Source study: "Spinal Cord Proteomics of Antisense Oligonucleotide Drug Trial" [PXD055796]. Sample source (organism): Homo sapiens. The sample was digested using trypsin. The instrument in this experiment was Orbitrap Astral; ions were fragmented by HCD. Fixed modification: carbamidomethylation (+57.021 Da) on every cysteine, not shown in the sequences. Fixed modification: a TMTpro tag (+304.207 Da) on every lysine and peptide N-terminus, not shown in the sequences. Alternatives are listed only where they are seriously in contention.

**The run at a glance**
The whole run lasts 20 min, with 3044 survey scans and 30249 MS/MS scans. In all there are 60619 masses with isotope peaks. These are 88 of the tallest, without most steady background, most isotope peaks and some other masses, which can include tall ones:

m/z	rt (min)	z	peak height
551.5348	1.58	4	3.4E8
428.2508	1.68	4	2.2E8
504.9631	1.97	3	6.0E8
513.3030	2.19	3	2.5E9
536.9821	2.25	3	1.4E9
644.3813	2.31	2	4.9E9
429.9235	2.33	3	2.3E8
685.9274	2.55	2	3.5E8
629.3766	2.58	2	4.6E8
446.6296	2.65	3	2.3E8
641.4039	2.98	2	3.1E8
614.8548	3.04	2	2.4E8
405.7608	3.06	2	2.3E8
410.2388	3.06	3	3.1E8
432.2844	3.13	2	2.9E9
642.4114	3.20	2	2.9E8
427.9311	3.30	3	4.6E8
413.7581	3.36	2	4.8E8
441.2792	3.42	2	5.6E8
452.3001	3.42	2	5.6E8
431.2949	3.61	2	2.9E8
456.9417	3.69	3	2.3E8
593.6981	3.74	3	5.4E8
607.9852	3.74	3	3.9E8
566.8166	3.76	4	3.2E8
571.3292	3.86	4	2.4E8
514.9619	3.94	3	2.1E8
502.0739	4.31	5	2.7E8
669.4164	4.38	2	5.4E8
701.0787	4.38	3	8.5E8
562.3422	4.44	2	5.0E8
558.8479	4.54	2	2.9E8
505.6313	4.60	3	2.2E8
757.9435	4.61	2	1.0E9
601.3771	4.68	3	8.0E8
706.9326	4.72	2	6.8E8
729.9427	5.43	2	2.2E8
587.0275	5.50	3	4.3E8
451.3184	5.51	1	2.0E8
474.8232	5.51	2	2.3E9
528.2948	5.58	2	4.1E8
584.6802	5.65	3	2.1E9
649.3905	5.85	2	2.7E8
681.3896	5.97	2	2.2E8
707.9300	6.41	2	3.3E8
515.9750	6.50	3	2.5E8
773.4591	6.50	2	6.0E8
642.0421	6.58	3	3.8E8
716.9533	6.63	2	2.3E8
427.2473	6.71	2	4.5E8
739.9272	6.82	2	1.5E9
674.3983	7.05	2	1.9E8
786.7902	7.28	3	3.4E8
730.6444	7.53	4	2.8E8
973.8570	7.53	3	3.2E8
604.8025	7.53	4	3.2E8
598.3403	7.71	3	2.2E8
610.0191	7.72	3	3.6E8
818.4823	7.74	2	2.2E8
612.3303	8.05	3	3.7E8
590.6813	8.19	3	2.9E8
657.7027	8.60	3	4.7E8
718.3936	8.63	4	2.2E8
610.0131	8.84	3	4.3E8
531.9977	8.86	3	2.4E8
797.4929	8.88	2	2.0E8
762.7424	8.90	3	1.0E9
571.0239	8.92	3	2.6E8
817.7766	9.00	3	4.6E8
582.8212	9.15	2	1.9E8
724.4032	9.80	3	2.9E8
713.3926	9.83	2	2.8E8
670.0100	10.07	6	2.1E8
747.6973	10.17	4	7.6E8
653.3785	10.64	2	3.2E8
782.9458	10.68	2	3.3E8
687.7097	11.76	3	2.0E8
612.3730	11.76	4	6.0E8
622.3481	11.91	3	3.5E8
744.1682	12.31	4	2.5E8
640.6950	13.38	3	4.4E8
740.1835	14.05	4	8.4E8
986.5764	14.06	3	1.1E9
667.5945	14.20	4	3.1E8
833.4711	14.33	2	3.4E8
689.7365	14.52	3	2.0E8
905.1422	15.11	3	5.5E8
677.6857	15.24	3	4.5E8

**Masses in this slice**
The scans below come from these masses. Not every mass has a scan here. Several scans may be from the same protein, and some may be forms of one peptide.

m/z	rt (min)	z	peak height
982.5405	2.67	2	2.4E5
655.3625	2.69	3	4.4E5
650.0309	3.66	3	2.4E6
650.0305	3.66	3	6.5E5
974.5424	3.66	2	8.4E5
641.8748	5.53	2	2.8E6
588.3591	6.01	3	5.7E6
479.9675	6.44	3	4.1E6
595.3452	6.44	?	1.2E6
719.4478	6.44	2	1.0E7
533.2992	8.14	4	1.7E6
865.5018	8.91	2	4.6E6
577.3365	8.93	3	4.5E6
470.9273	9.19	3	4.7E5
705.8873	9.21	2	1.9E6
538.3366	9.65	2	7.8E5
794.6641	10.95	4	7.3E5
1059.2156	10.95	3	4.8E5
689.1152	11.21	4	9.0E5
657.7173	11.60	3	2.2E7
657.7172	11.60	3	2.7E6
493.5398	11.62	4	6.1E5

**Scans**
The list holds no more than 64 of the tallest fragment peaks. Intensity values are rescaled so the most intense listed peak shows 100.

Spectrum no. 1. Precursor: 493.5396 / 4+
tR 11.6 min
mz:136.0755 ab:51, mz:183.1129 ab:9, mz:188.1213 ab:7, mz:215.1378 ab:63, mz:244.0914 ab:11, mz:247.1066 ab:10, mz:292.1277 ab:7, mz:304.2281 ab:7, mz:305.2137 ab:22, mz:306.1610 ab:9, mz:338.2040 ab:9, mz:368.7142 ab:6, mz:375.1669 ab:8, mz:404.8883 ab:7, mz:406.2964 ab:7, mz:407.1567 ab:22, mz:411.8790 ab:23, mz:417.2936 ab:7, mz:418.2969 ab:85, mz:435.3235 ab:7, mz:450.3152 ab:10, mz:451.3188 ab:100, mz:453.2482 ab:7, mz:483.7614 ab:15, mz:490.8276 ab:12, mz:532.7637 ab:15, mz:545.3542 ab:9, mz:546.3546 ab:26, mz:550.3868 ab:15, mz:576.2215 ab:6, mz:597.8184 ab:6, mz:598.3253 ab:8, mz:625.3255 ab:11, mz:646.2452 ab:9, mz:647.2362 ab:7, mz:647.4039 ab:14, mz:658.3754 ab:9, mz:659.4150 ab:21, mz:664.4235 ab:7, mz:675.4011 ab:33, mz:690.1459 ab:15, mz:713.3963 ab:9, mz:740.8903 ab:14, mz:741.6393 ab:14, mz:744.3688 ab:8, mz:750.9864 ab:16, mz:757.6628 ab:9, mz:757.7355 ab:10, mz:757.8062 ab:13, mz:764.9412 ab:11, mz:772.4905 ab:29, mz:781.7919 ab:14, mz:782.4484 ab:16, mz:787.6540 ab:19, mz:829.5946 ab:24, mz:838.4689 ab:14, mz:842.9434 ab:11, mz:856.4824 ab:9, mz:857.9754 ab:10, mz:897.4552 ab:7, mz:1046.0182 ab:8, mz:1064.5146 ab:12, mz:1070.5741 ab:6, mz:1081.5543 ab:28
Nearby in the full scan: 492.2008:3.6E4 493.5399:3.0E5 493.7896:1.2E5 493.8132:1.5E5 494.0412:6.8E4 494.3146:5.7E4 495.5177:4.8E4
Explained peaks: 451.3188 y1 +K, 550.3868 y2 +V, 664.4235 y3 +N, 713.3963 y9++, 418.2969 b1 +L, 546.3546 b2 +Q, 675.4011 b3 +E, 838.4689 b4 +Y, 1081.5543 b6 +QD, 658.3754 b3-NH3, 1064.5146 b6-NH3, 647.4039 a3, 407.1567 internal-YQD, 136.0755 Imm-Y, 305.2137 whole tag
Best match: LQEYQDLLNVK (99%)
Source protein: Glial fibrillary acidic protein (GFAP, P14136)

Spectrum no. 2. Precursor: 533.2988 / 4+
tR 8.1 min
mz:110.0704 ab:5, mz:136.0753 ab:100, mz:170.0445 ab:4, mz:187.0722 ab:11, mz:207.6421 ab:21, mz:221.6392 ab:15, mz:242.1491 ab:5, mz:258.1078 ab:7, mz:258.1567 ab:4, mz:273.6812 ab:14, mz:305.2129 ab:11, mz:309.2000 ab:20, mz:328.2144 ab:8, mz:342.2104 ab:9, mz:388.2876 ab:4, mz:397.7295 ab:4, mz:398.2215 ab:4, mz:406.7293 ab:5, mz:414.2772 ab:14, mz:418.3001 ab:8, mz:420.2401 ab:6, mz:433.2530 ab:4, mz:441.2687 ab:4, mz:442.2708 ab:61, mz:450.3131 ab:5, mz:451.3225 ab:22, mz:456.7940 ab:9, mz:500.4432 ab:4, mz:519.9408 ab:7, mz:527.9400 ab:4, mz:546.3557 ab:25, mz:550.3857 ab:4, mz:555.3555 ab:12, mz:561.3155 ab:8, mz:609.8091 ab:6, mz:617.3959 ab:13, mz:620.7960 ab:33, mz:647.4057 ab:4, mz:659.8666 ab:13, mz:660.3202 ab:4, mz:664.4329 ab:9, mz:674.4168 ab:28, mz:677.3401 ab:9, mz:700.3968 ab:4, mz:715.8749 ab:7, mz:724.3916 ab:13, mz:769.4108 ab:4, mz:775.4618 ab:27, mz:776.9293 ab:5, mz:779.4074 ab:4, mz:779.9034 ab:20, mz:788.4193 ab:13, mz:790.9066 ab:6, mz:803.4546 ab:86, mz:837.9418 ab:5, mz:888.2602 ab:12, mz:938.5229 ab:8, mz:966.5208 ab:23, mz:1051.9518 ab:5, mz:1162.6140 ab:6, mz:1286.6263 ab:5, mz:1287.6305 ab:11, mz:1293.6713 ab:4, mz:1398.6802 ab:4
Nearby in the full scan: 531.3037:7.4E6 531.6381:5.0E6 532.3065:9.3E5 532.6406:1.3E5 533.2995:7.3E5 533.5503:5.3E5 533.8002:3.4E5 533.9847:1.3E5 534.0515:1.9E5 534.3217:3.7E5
Compared with scan 1, the neutral mass is about 159.04 Da heavier. Shared peaks include that scan's y1, y2 and y3.
Explained peaks: 451.3225 y1 +K, 550.3857 y2 +V, 664.4329 y3 +N, 659.8666 y8++, 724.3916 y9++ +E, 788.4193 y10++ +Q, 442.2708 b1 +H, 221.6392 b1++, 555.3555 b2 +L, 342.2104 b3++ +Q, 406.7293 b4++ +E, 620.7960 b7++ +YQD(+21.98), 677.3401 b8++ +L, 790.9066 b10++ +LN, 647.4057 y3-NH3, 715.8749 y9-NH3++, 779.4074 y10-H2O++, 779.9034 y10-NH3++, 397.7295 b4-H2O++, 398.2215 b4-NH3++, 414.2772 a1, 242.1491 internal-LQ, 258.1078 internal-QE, 110.0704 Imm-H, 136.0753 Imm-Y, 305.2129 whole tag
Best match: HLQEYQDLLNVK and a sodium ion in place of a proton (+21.982 Da), position not fixed by the fragments (90%)
Source protein: Glial fibrillary acidic protein (GFAP, P14136)

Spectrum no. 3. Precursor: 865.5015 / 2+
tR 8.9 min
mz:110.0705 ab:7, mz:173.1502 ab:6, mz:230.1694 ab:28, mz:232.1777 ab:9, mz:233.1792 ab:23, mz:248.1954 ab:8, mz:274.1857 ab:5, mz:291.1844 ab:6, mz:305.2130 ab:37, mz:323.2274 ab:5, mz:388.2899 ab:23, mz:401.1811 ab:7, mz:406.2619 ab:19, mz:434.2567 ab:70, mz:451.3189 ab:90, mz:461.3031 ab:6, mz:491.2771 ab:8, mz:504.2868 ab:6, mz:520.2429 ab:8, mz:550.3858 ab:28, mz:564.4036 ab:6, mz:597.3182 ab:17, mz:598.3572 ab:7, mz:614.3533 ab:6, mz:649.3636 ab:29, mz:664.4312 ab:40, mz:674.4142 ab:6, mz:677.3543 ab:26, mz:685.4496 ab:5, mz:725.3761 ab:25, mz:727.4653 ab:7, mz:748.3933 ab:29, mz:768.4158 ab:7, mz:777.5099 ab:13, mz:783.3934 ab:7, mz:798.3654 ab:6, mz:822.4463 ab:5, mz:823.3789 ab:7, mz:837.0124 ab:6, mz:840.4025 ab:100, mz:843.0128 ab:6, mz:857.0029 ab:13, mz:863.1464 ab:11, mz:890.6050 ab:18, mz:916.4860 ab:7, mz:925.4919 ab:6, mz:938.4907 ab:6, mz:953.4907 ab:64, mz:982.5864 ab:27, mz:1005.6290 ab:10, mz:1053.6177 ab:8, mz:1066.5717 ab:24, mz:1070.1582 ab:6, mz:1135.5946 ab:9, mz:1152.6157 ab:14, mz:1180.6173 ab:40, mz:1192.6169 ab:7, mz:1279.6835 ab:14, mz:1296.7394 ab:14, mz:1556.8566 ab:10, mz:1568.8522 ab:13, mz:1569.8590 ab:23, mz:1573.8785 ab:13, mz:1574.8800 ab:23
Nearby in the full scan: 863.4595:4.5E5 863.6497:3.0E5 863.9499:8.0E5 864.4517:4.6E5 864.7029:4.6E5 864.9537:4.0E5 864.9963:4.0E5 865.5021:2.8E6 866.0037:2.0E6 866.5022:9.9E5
Relative to scan 1, this peptide measures about 241.14 Da lighter. The peaks in common include scan 1's y1, y2 and y3. Shifted by that mass: scan 1's b3 to 434.2567 (b1 here), b4 to 597.3182 (b2 here), b6 to 840.4025 (b4 here).
Explained peaks: 451.3189 y1 +K, 550.3858 y2 +V, 664.4312 y3 +N, 777.5099 y4 +L, 890.6050 y5 +L, 1005.6290 y6 +D, 1296.7394 y8 +YQ, 434.2567 b1 +E, 597.3182 b2 +Y, 725.3761 b3 +Q, 840.4025 b4 +D, 953.4907 b5 +L, 1066.5717 b6 +L, 1180.6173 b7 +N, 1279.6835 b8 +V, 823.3789 b4-NH3, 406.2619 a1, 925.4919 a5, 1152.6157 a7, 520.2429 internal-YQDL, 305.2130 whole tag
Best match: EYQDLLNVK (99%)
Source protein: Glial fibrillary acidic protein (GFAP, P14136) (or a close relative)

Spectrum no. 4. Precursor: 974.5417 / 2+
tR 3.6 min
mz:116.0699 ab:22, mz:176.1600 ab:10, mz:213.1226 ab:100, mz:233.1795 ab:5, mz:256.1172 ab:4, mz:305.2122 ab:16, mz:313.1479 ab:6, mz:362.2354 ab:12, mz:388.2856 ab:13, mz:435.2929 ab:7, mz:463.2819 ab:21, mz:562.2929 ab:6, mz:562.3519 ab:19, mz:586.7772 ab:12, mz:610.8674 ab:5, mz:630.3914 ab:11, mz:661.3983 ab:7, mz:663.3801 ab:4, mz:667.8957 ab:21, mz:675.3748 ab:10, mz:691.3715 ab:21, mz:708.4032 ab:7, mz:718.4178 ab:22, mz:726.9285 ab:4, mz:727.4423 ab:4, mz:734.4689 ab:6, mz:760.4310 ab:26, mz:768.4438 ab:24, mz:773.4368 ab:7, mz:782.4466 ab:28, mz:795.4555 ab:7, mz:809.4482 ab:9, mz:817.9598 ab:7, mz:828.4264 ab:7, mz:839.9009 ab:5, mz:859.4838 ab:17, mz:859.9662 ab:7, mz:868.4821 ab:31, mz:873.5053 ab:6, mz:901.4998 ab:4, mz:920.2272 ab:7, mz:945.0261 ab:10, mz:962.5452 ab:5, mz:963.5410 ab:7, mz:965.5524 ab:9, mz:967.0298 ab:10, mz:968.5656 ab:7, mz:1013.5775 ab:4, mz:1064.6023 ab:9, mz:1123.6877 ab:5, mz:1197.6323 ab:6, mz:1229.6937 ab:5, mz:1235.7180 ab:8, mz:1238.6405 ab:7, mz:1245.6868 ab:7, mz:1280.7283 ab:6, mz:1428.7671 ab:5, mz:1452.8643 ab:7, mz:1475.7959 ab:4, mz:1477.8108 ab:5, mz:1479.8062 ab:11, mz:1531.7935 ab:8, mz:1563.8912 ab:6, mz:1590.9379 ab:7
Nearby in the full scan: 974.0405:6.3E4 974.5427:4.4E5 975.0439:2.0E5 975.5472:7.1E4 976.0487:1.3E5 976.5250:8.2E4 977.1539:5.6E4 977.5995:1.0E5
Explained peaks: 116.0699 y1 +P, 213.1226 y2 +P, 362.2354 b1 +G, 463.2819 b2 +T, 691.3715 b4 +PM, 1123.6877 b5 +K, 610.8674 b6++ +P, 667.8957 b7++ +N, 718.4178 b8++ +T, 1563.8912 b9 +Q, 782.4466 b9++, 817.9598 b10++ +A, 868.4821 b11++ +T, 773.4368 b9-H2O++, 809.4482 b10-NH3++, 859.4838 b11-H2O++, 859.9662 b11-NH3++, 435.2929 a2, 663.3801 a4, 965.5524 prec-H2O++, 313.1479 internal-PNT, 661.3983 internal-PMK, 305.2122 whole tag
Best match: GTPMKPNTQATPP (99%)
Source protein: Intercellular adhesion molecule 1 (ICAM1, P05362)

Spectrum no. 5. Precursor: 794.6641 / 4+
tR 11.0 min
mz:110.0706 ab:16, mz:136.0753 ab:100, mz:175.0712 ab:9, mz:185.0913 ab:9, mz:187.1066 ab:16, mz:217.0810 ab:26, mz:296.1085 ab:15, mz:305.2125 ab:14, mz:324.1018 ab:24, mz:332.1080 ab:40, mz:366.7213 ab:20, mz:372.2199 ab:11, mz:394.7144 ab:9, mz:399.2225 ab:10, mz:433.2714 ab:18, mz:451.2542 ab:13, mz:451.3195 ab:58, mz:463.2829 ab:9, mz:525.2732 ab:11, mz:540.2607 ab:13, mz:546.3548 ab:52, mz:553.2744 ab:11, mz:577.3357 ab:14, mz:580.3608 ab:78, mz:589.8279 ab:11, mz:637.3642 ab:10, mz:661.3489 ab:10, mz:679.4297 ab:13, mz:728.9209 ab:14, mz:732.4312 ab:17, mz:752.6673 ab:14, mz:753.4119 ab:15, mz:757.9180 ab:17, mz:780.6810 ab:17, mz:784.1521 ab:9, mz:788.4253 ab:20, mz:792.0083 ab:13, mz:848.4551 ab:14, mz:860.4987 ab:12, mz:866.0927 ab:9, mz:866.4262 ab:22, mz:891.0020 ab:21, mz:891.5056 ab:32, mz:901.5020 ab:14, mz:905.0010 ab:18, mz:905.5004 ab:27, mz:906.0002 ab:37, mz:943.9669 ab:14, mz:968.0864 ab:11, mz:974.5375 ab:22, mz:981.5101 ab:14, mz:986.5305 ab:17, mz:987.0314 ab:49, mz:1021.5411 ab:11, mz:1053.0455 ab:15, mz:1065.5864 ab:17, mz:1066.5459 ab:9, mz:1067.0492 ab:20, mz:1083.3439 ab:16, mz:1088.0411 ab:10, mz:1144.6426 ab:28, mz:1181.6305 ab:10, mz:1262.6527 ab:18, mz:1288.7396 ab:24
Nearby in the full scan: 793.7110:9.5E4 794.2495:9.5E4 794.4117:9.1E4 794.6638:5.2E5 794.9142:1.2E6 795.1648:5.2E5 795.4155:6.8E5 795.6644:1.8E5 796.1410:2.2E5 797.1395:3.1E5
Explained peaks: 451.3195 y1 +K, 580.3608 y2 +E, 679.4297 y3 +V, 463.2829 b2 +SA, 788.4253 b6, 901.5020 b7 +L, 848.4551 b14++, 905.0010 b15++ +L, 986.5305 b16++ +Y, 1066.5459 b17++ +C, 1262.6527 y19-H2O++, 110.0706 Imm-H, 136.0753 Imm-Y, 305.2125 whole tag, 905.5004 b15++ 13C, 906.0002 b15++ 13C2, 1067.0492 b17++ 13C
Best match: SANGPGLYLIHGPNLYCYSDVEK (99%)
Source protein: Hemopexin (HPX, P02790)

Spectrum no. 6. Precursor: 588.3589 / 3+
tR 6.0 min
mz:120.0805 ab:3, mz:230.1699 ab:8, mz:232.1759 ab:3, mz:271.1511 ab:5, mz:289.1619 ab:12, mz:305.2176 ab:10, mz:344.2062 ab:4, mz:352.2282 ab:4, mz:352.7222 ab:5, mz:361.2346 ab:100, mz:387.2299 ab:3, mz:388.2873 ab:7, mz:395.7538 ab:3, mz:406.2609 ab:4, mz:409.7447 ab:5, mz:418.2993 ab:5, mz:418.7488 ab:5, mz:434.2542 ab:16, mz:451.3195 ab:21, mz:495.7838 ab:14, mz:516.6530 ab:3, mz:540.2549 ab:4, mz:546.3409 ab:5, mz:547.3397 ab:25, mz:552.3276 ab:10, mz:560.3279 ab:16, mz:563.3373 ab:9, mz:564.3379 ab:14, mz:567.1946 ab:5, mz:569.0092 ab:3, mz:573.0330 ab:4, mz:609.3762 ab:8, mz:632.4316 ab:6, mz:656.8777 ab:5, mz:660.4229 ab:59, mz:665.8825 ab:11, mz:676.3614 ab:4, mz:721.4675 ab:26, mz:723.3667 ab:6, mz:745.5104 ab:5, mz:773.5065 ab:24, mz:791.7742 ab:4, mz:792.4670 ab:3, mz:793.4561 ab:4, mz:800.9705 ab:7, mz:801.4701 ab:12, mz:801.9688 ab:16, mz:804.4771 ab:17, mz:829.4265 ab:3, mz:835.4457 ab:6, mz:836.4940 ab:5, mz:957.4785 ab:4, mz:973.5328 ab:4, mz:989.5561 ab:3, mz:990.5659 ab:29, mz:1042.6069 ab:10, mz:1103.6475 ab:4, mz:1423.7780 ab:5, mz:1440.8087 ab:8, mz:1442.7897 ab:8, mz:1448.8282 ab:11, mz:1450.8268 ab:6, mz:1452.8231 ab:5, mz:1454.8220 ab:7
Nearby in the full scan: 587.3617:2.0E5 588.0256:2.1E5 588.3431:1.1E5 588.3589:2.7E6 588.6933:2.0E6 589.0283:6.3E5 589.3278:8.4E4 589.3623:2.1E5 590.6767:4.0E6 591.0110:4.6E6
Explained peaks: 451.3195 y1 +K, 721.4675 y3 +NR, 361.2346 y3++, 836.4940 y4 +N(+0.98), 418.7488 y4++, 990.5659 y6 +PG, 495.7838 y6++, 1103.6475 y7 +L, 552.3276 y7++, 434.2542 b1 +E, 547.3397 b2 +L, 660.4229 b3 +L, 773.5065 b4 +L, 1042.6069 b7 +PGN(+0.98), 656.8777 b9++ +NR, 352.7222 y3-NH3++, 973.5328 y6-NH3, 406.2609 a1, 632.4316 a3, 745.5104 a4, 271.1511 internal-NR, 540.2549 internal-PGN(+0.98)NR
Best match: ELLLPGN(+0.98)NRK (99%)
Source protein: Intercellular adhesion molecule 1 (ICAM1, P05362)

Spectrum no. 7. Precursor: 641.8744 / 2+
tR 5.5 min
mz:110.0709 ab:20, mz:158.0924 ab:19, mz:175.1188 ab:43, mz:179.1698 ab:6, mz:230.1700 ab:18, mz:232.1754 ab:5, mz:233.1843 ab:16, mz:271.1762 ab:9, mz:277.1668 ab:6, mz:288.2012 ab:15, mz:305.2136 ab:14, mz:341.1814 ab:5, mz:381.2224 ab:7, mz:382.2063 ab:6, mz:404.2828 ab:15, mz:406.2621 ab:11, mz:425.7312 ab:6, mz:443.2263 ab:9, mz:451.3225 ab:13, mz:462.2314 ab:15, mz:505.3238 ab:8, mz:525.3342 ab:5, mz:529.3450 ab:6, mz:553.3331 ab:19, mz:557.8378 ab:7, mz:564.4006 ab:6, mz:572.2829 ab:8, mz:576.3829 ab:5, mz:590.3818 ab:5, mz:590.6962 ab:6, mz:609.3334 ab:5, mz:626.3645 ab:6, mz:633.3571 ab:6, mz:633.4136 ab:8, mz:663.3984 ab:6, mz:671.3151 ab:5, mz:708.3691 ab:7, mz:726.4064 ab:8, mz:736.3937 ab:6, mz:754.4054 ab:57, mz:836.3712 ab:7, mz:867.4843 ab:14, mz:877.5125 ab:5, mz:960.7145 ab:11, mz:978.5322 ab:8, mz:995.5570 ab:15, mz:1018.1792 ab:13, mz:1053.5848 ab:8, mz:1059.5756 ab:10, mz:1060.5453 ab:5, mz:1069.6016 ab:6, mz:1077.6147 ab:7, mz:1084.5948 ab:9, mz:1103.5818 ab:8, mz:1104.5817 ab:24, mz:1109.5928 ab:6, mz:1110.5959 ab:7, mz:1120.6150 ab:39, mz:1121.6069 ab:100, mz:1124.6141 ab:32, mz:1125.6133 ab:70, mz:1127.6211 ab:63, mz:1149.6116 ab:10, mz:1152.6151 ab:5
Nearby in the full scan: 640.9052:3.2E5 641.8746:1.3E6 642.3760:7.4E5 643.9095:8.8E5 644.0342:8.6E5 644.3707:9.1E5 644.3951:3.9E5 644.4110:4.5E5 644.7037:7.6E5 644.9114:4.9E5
Explained peaks: 175.1188 y1 +R, 288.2012 y2 +I, 529.3450 y4 +LQ, 406.2621 b1 +T, 553.3331 b2 +F, 754.4054 b4 +SN, 867.4843 b5 +L, 995.5570 b6 +Q, 158.0924 y1-NH3, 271.1762 y2-NH3, 626.3645 y5-NH3, 736.3937 b4-H2O, 978.5322 b6-NH3, 525.3342 a2, 726.4064 a4, 633.3571 prec-NH3++, 443.2263 internal-SNLQ, 462.2314 internal-FSNL, 305.2136 whole tag
Best match: TFSNLQIR (99%)
Source protein: Glial fibrillary acidic protein (GFAP, P14136)

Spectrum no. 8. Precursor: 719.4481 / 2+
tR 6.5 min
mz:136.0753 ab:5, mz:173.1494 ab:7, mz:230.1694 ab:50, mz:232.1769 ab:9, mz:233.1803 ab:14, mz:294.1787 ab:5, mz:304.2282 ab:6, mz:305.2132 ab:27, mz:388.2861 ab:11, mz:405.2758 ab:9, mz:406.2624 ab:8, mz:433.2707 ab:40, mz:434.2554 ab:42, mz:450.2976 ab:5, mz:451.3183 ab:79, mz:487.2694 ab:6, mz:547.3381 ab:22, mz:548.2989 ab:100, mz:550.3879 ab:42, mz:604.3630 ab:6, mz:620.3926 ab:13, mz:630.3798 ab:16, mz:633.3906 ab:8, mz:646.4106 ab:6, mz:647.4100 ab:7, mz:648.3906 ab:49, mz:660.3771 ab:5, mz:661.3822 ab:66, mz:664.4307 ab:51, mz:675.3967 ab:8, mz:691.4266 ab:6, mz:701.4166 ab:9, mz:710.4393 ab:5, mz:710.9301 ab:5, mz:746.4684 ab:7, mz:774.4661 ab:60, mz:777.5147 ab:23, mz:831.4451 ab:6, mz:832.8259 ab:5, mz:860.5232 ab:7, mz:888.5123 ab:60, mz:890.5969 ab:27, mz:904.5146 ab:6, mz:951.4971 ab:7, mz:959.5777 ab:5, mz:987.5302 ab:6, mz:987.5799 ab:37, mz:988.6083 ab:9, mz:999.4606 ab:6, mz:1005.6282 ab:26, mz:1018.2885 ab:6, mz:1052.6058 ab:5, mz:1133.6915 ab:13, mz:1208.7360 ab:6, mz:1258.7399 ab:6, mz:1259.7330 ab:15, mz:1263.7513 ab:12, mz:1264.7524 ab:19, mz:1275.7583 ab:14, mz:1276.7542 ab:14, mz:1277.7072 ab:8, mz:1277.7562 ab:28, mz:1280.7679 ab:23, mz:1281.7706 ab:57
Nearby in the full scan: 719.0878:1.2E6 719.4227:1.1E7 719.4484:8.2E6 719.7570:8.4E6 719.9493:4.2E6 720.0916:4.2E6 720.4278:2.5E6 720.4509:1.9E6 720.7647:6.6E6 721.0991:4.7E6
Compared with scan 3, this peptide measures about 292.11 Da lighter. Shared peaks include scan 3's y1, y2, y3, y4, y5 and y6. Moved by the same mass: that scan's b3 to 433.2707 (b1 here), b4 to 548.2989 (b2 here), b5 to 661.3822 (b3 here), b6 to 774.4661 (b4 here), b7 to 888.5123 (b5 here).
Explained peaks: 451.3183 y1 +K, 550.3879 y2 +V, 664.4307 y3 +N, 777.5147 y4 +L, 890.5969 y5 +L, 1005.6282 y6 +D, 433.2707 b1 +Q, 548.2989 b2 +D, 661.3822 b3 +L, 774.4661 b4 +L, 888.5123 b5 +N, 987.5799 b6 +V, 647.4100 y3-NH3, 405.2758 a1, 633.3906 a3, 746.4684 a4, 959.5777 a6, 710.4393 prec-H2O++, 710.9301 prec-NH3++, 305.2132 whole tag
Best match: QDLLNVK (99%)
Source protein: Glial fibrillary acidic protein (GFAP, P14136) (or a close relative)

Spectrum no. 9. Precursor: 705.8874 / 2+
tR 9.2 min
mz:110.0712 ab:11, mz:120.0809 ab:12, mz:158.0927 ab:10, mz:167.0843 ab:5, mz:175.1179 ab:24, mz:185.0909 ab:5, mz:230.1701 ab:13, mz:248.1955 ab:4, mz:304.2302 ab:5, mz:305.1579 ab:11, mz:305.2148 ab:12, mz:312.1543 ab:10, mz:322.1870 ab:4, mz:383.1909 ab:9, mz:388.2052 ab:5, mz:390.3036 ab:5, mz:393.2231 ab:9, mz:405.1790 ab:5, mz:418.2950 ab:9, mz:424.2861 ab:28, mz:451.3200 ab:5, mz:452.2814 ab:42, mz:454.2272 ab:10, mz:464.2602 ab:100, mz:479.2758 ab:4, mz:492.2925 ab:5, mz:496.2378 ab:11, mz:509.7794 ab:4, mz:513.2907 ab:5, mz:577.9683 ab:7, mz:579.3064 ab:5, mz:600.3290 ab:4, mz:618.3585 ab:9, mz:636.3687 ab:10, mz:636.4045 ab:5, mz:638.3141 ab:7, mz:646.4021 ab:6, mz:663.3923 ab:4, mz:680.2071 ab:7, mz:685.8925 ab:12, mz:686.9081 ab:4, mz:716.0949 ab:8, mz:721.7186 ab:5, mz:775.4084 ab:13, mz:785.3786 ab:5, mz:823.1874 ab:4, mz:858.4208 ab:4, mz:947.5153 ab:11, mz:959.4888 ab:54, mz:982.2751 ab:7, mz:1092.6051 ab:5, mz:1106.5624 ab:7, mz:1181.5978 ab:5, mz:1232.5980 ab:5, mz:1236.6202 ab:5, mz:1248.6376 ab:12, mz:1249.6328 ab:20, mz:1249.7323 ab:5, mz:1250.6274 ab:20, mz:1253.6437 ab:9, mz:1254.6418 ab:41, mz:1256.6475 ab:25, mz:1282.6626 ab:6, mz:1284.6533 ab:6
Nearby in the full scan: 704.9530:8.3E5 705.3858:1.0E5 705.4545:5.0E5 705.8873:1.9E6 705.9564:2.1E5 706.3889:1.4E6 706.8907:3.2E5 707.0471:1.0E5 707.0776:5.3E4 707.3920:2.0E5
Explained peaks: 175.1179 y1 +R, 322.1870 y2 +F, 393.2231 y3 +A, 464.2602 y4 +A, 775.4084 y7 +PVD, 388.2052 y7++, 959.4888 y9 +PS, 452.2814 b1 +F, 636.3687 b3 +PS, 947.5153 b6 +PVD, 158.0927 y1-NH3, 305.1579 y2-NH3, 618.3585 b3-H2O, 424.2861 a1, 185.0909 internal-PS, 312.1543 internal-PVD, 383.1909 internal-PVDA, 405.1790 internal-DAAF, 454.2272 internal-PVDAA, 496.2378 internal-PSPVD, 120.0809 Imm-F, 305.2148 whole tag
Best match: FPSPVDAAFR (99%)
Source protein: Hemopexin (HPX, P02790)

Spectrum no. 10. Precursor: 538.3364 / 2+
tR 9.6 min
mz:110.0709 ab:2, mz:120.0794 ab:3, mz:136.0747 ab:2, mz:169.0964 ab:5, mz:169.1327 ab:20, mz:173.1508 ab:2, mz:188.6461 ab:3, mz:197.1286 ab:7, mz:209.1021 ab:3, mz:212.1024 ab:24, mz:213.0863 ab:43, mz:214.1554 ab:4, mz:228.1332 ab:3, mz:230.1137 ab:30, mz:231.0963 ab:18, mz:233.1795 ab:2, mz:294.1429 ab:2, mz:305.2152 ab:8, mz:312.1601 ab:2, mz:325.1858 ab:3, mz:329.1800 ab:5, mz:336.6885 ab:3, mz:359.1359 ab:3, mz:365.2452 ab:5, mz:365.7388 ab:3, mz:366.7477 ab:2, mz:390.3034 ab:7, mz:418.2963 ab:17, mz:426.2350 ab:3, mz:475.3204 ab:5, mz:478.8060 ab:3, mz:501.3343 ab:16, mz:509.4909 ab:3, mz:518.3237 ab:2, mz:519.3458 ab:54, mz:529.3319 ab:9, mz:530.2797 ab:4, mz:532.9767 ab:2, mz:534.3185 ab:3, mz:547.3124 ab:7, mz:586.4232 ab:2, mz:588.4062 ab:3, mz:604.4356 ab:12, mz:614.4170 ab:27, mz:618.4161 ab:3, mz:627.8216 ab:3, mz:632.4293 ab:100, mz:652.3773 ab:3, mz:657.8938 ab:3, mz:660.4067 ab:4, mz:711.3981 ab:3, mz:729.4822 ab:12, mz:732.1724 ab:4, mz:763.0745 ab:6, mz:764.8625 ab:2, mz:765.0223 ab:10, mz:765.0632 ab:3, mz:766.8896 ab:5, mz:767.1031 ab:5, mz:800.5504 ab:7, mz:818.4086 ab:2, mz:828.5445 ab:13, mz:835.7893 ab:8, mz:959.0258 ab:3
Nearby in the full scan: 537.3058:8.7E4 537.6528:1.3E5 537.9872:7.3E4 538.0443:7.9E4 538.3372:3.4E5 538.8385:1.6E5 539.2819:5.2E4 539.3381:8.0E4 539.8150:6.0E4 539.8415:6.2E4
Explained peaks: 418.2963 b1 +I, 519.3458 b2 +T, 632.4293 b3 +I, 729.4822 b4 +P, 828.5445 b5 +V, 230.1137 y2-H2O, 231.0963 y2-NH3, 329.1800 y3-H2O, 426.2350 y4-H2O, 501.3343 b2-H2O, 614.4170 b3-H2O, 390.3034 a1, 604.4356 a3, 800.5504 a5, 529.3319 prec-H2O++, 169.1327 internal-PV-CO, 197.1286 internal-PV, 228.1332 internal-VQ, 325.1858 internal-PVQ, 305.2152 whole tag
Best match: ITIPVQT (90%)
Source protein: Glial fibrillary acidic protein (GFAP, P14136)

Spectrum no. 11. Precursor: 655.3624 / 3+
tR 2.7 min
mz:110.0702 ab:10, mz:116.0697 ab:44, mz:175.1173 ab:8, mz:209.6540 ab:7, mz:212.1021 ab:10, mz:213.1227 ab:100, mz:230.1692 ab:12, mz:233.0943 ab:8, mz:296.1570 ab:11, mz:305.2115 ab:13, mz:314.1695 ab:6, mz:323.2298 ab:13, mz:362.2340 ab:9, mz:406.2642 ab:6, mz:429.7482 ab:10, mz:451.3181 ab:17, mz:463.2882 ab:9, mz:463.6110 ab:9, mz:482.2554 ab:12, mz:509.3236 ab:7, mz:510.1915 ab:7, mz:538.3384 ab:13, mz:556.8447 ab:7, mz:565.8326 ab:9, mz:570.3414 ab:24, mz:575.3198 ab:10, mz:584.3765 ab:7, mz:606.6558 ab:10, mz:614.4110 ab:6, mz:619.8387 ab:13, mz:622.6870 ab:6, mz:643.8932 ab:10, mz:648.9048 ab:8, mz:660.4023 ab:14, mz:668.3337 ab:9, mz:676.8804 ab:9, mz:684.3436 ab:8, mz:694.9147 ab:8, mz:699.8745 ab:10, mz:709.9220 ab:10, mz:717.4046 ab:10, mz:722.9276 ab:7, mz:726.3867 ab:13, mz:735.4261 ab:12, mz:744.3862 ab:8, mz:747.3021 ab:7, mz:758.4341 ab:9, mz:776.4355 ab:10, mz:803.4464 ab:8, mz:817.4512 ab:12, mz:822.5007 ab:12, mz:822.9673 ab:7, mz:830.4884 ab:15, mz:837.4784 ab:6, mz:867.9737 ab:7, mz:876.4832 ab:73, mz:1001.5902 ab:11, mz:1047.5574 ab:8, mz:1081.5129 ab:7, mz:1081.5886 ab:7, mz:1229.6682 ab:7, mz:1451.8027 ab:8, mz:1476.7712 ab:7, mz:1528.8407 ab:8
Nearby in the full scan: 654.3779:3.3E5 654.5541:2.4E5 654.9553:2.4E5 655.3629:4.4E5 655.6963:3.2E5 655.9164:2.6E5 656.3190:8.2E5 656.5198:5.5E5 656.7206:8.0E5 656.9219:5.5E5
Compared with scan 4, this peptide measures about 16.00 Da heavier. Shared peaks include scan 4's b1, b2, y1 and y2. Shifted by that mass, divided by the ion's charge: that scan's b11++ to 876.4832.
Explained peaks: 116.0697 y1 +P, 213.1227 y2 +P, 314.1695 y3 +T, 362.2340 b1 +G, 463.2882 b2 +T, 570.3414 b5++ +PM(+15.99)K, 1451.8027 b8 +PNT, 876.4832 b11++ +QAT, 296.1570 y3-H2O, 717.4046 b8-H2O++, 817.4512 b10-NH3++, 867.9737 b11-NH3++, 305.2115 whole tag
Best match: GTPM(+15.99)KPNTQATPP (99%)
Source protein: Intercellular adhesion molecule 1 (ICAM1, P05362)

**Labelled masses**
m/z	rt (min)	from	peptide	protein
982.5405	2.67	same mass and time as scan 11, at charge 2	GTPM(+15.99)KPNTQATPP	ICAM1
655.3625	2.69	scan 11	GTPM(+15.99)KPNTQATPP	ICAM1
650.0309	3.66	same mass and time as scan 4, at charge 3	GTPMKPNTQATPP	ICAM1
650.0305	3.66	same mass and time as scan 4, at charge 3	GTPMKPNTQATPP	ICAM1
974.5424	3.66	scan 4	GTPMKPNTQATPP	ICAM1
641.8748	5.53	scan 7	TFSNLQIR	GFAP
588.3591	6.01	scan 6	ELLLPGN(+0.98)NRK	ICAM1
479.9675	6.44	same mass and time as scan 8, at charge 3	QDLLNVK	GFAP (or a close relative)
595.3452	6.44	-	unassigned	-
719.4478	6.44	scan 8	QDLLNVK	GFAP (or a close relative)
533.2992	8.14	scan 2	HLQEYQDLLNVK + a sodium ion in place of a proton (+21.982 Da) (site open)	GFAP
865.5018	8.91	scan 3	EYQDLLNVK	GFAP (or a close relative)
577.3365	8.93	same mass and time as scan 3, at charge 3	EYQDLLNVK	GFAP (or a close relative)
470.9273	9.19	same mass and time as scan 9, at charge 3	FPSPVDAAFR	HPX
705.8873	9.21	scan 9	FPSPVDAAFR	HPX
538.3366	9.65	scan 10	ITIPVQT	GFAP
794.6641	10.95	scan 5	SANGPGLYLIHGPNLYCYSDVEK	HPX
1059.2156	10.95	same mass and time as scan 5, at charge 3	SANGPGLYLIHGPNLYCYSDVEK	HPX
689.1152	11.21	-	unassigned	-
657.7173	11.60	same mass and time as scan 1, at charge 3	LQEYQDLLNVK	GFAP
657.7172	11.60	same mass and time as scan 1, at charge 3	LQEYQDLLNVK	GFAP
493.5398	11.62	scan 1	LQEYQDLLNVK	GFAP

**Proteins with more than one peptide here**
- Scans 1, 2, 3, 7, 8 and 10: 6 peptides of Glial fibrillary acidic protein (GFAP, P14136). These scans cover residues 345-356 and 377-390 of its 432 residues. 2 of the peptides could also come from a close relative.
- Scans 4, 6 and 11: 2 peptides of Intercellular adhesion molecule 1 (ICAM1, P05362). These scans cover residues 68-77 and 520-532 of its 532 residues.
- Scans 5 and 9: 2 peptides of Hemopexin (HPX, P02790). These scans cover residues 93-102 and 419-441 of its 462 residues.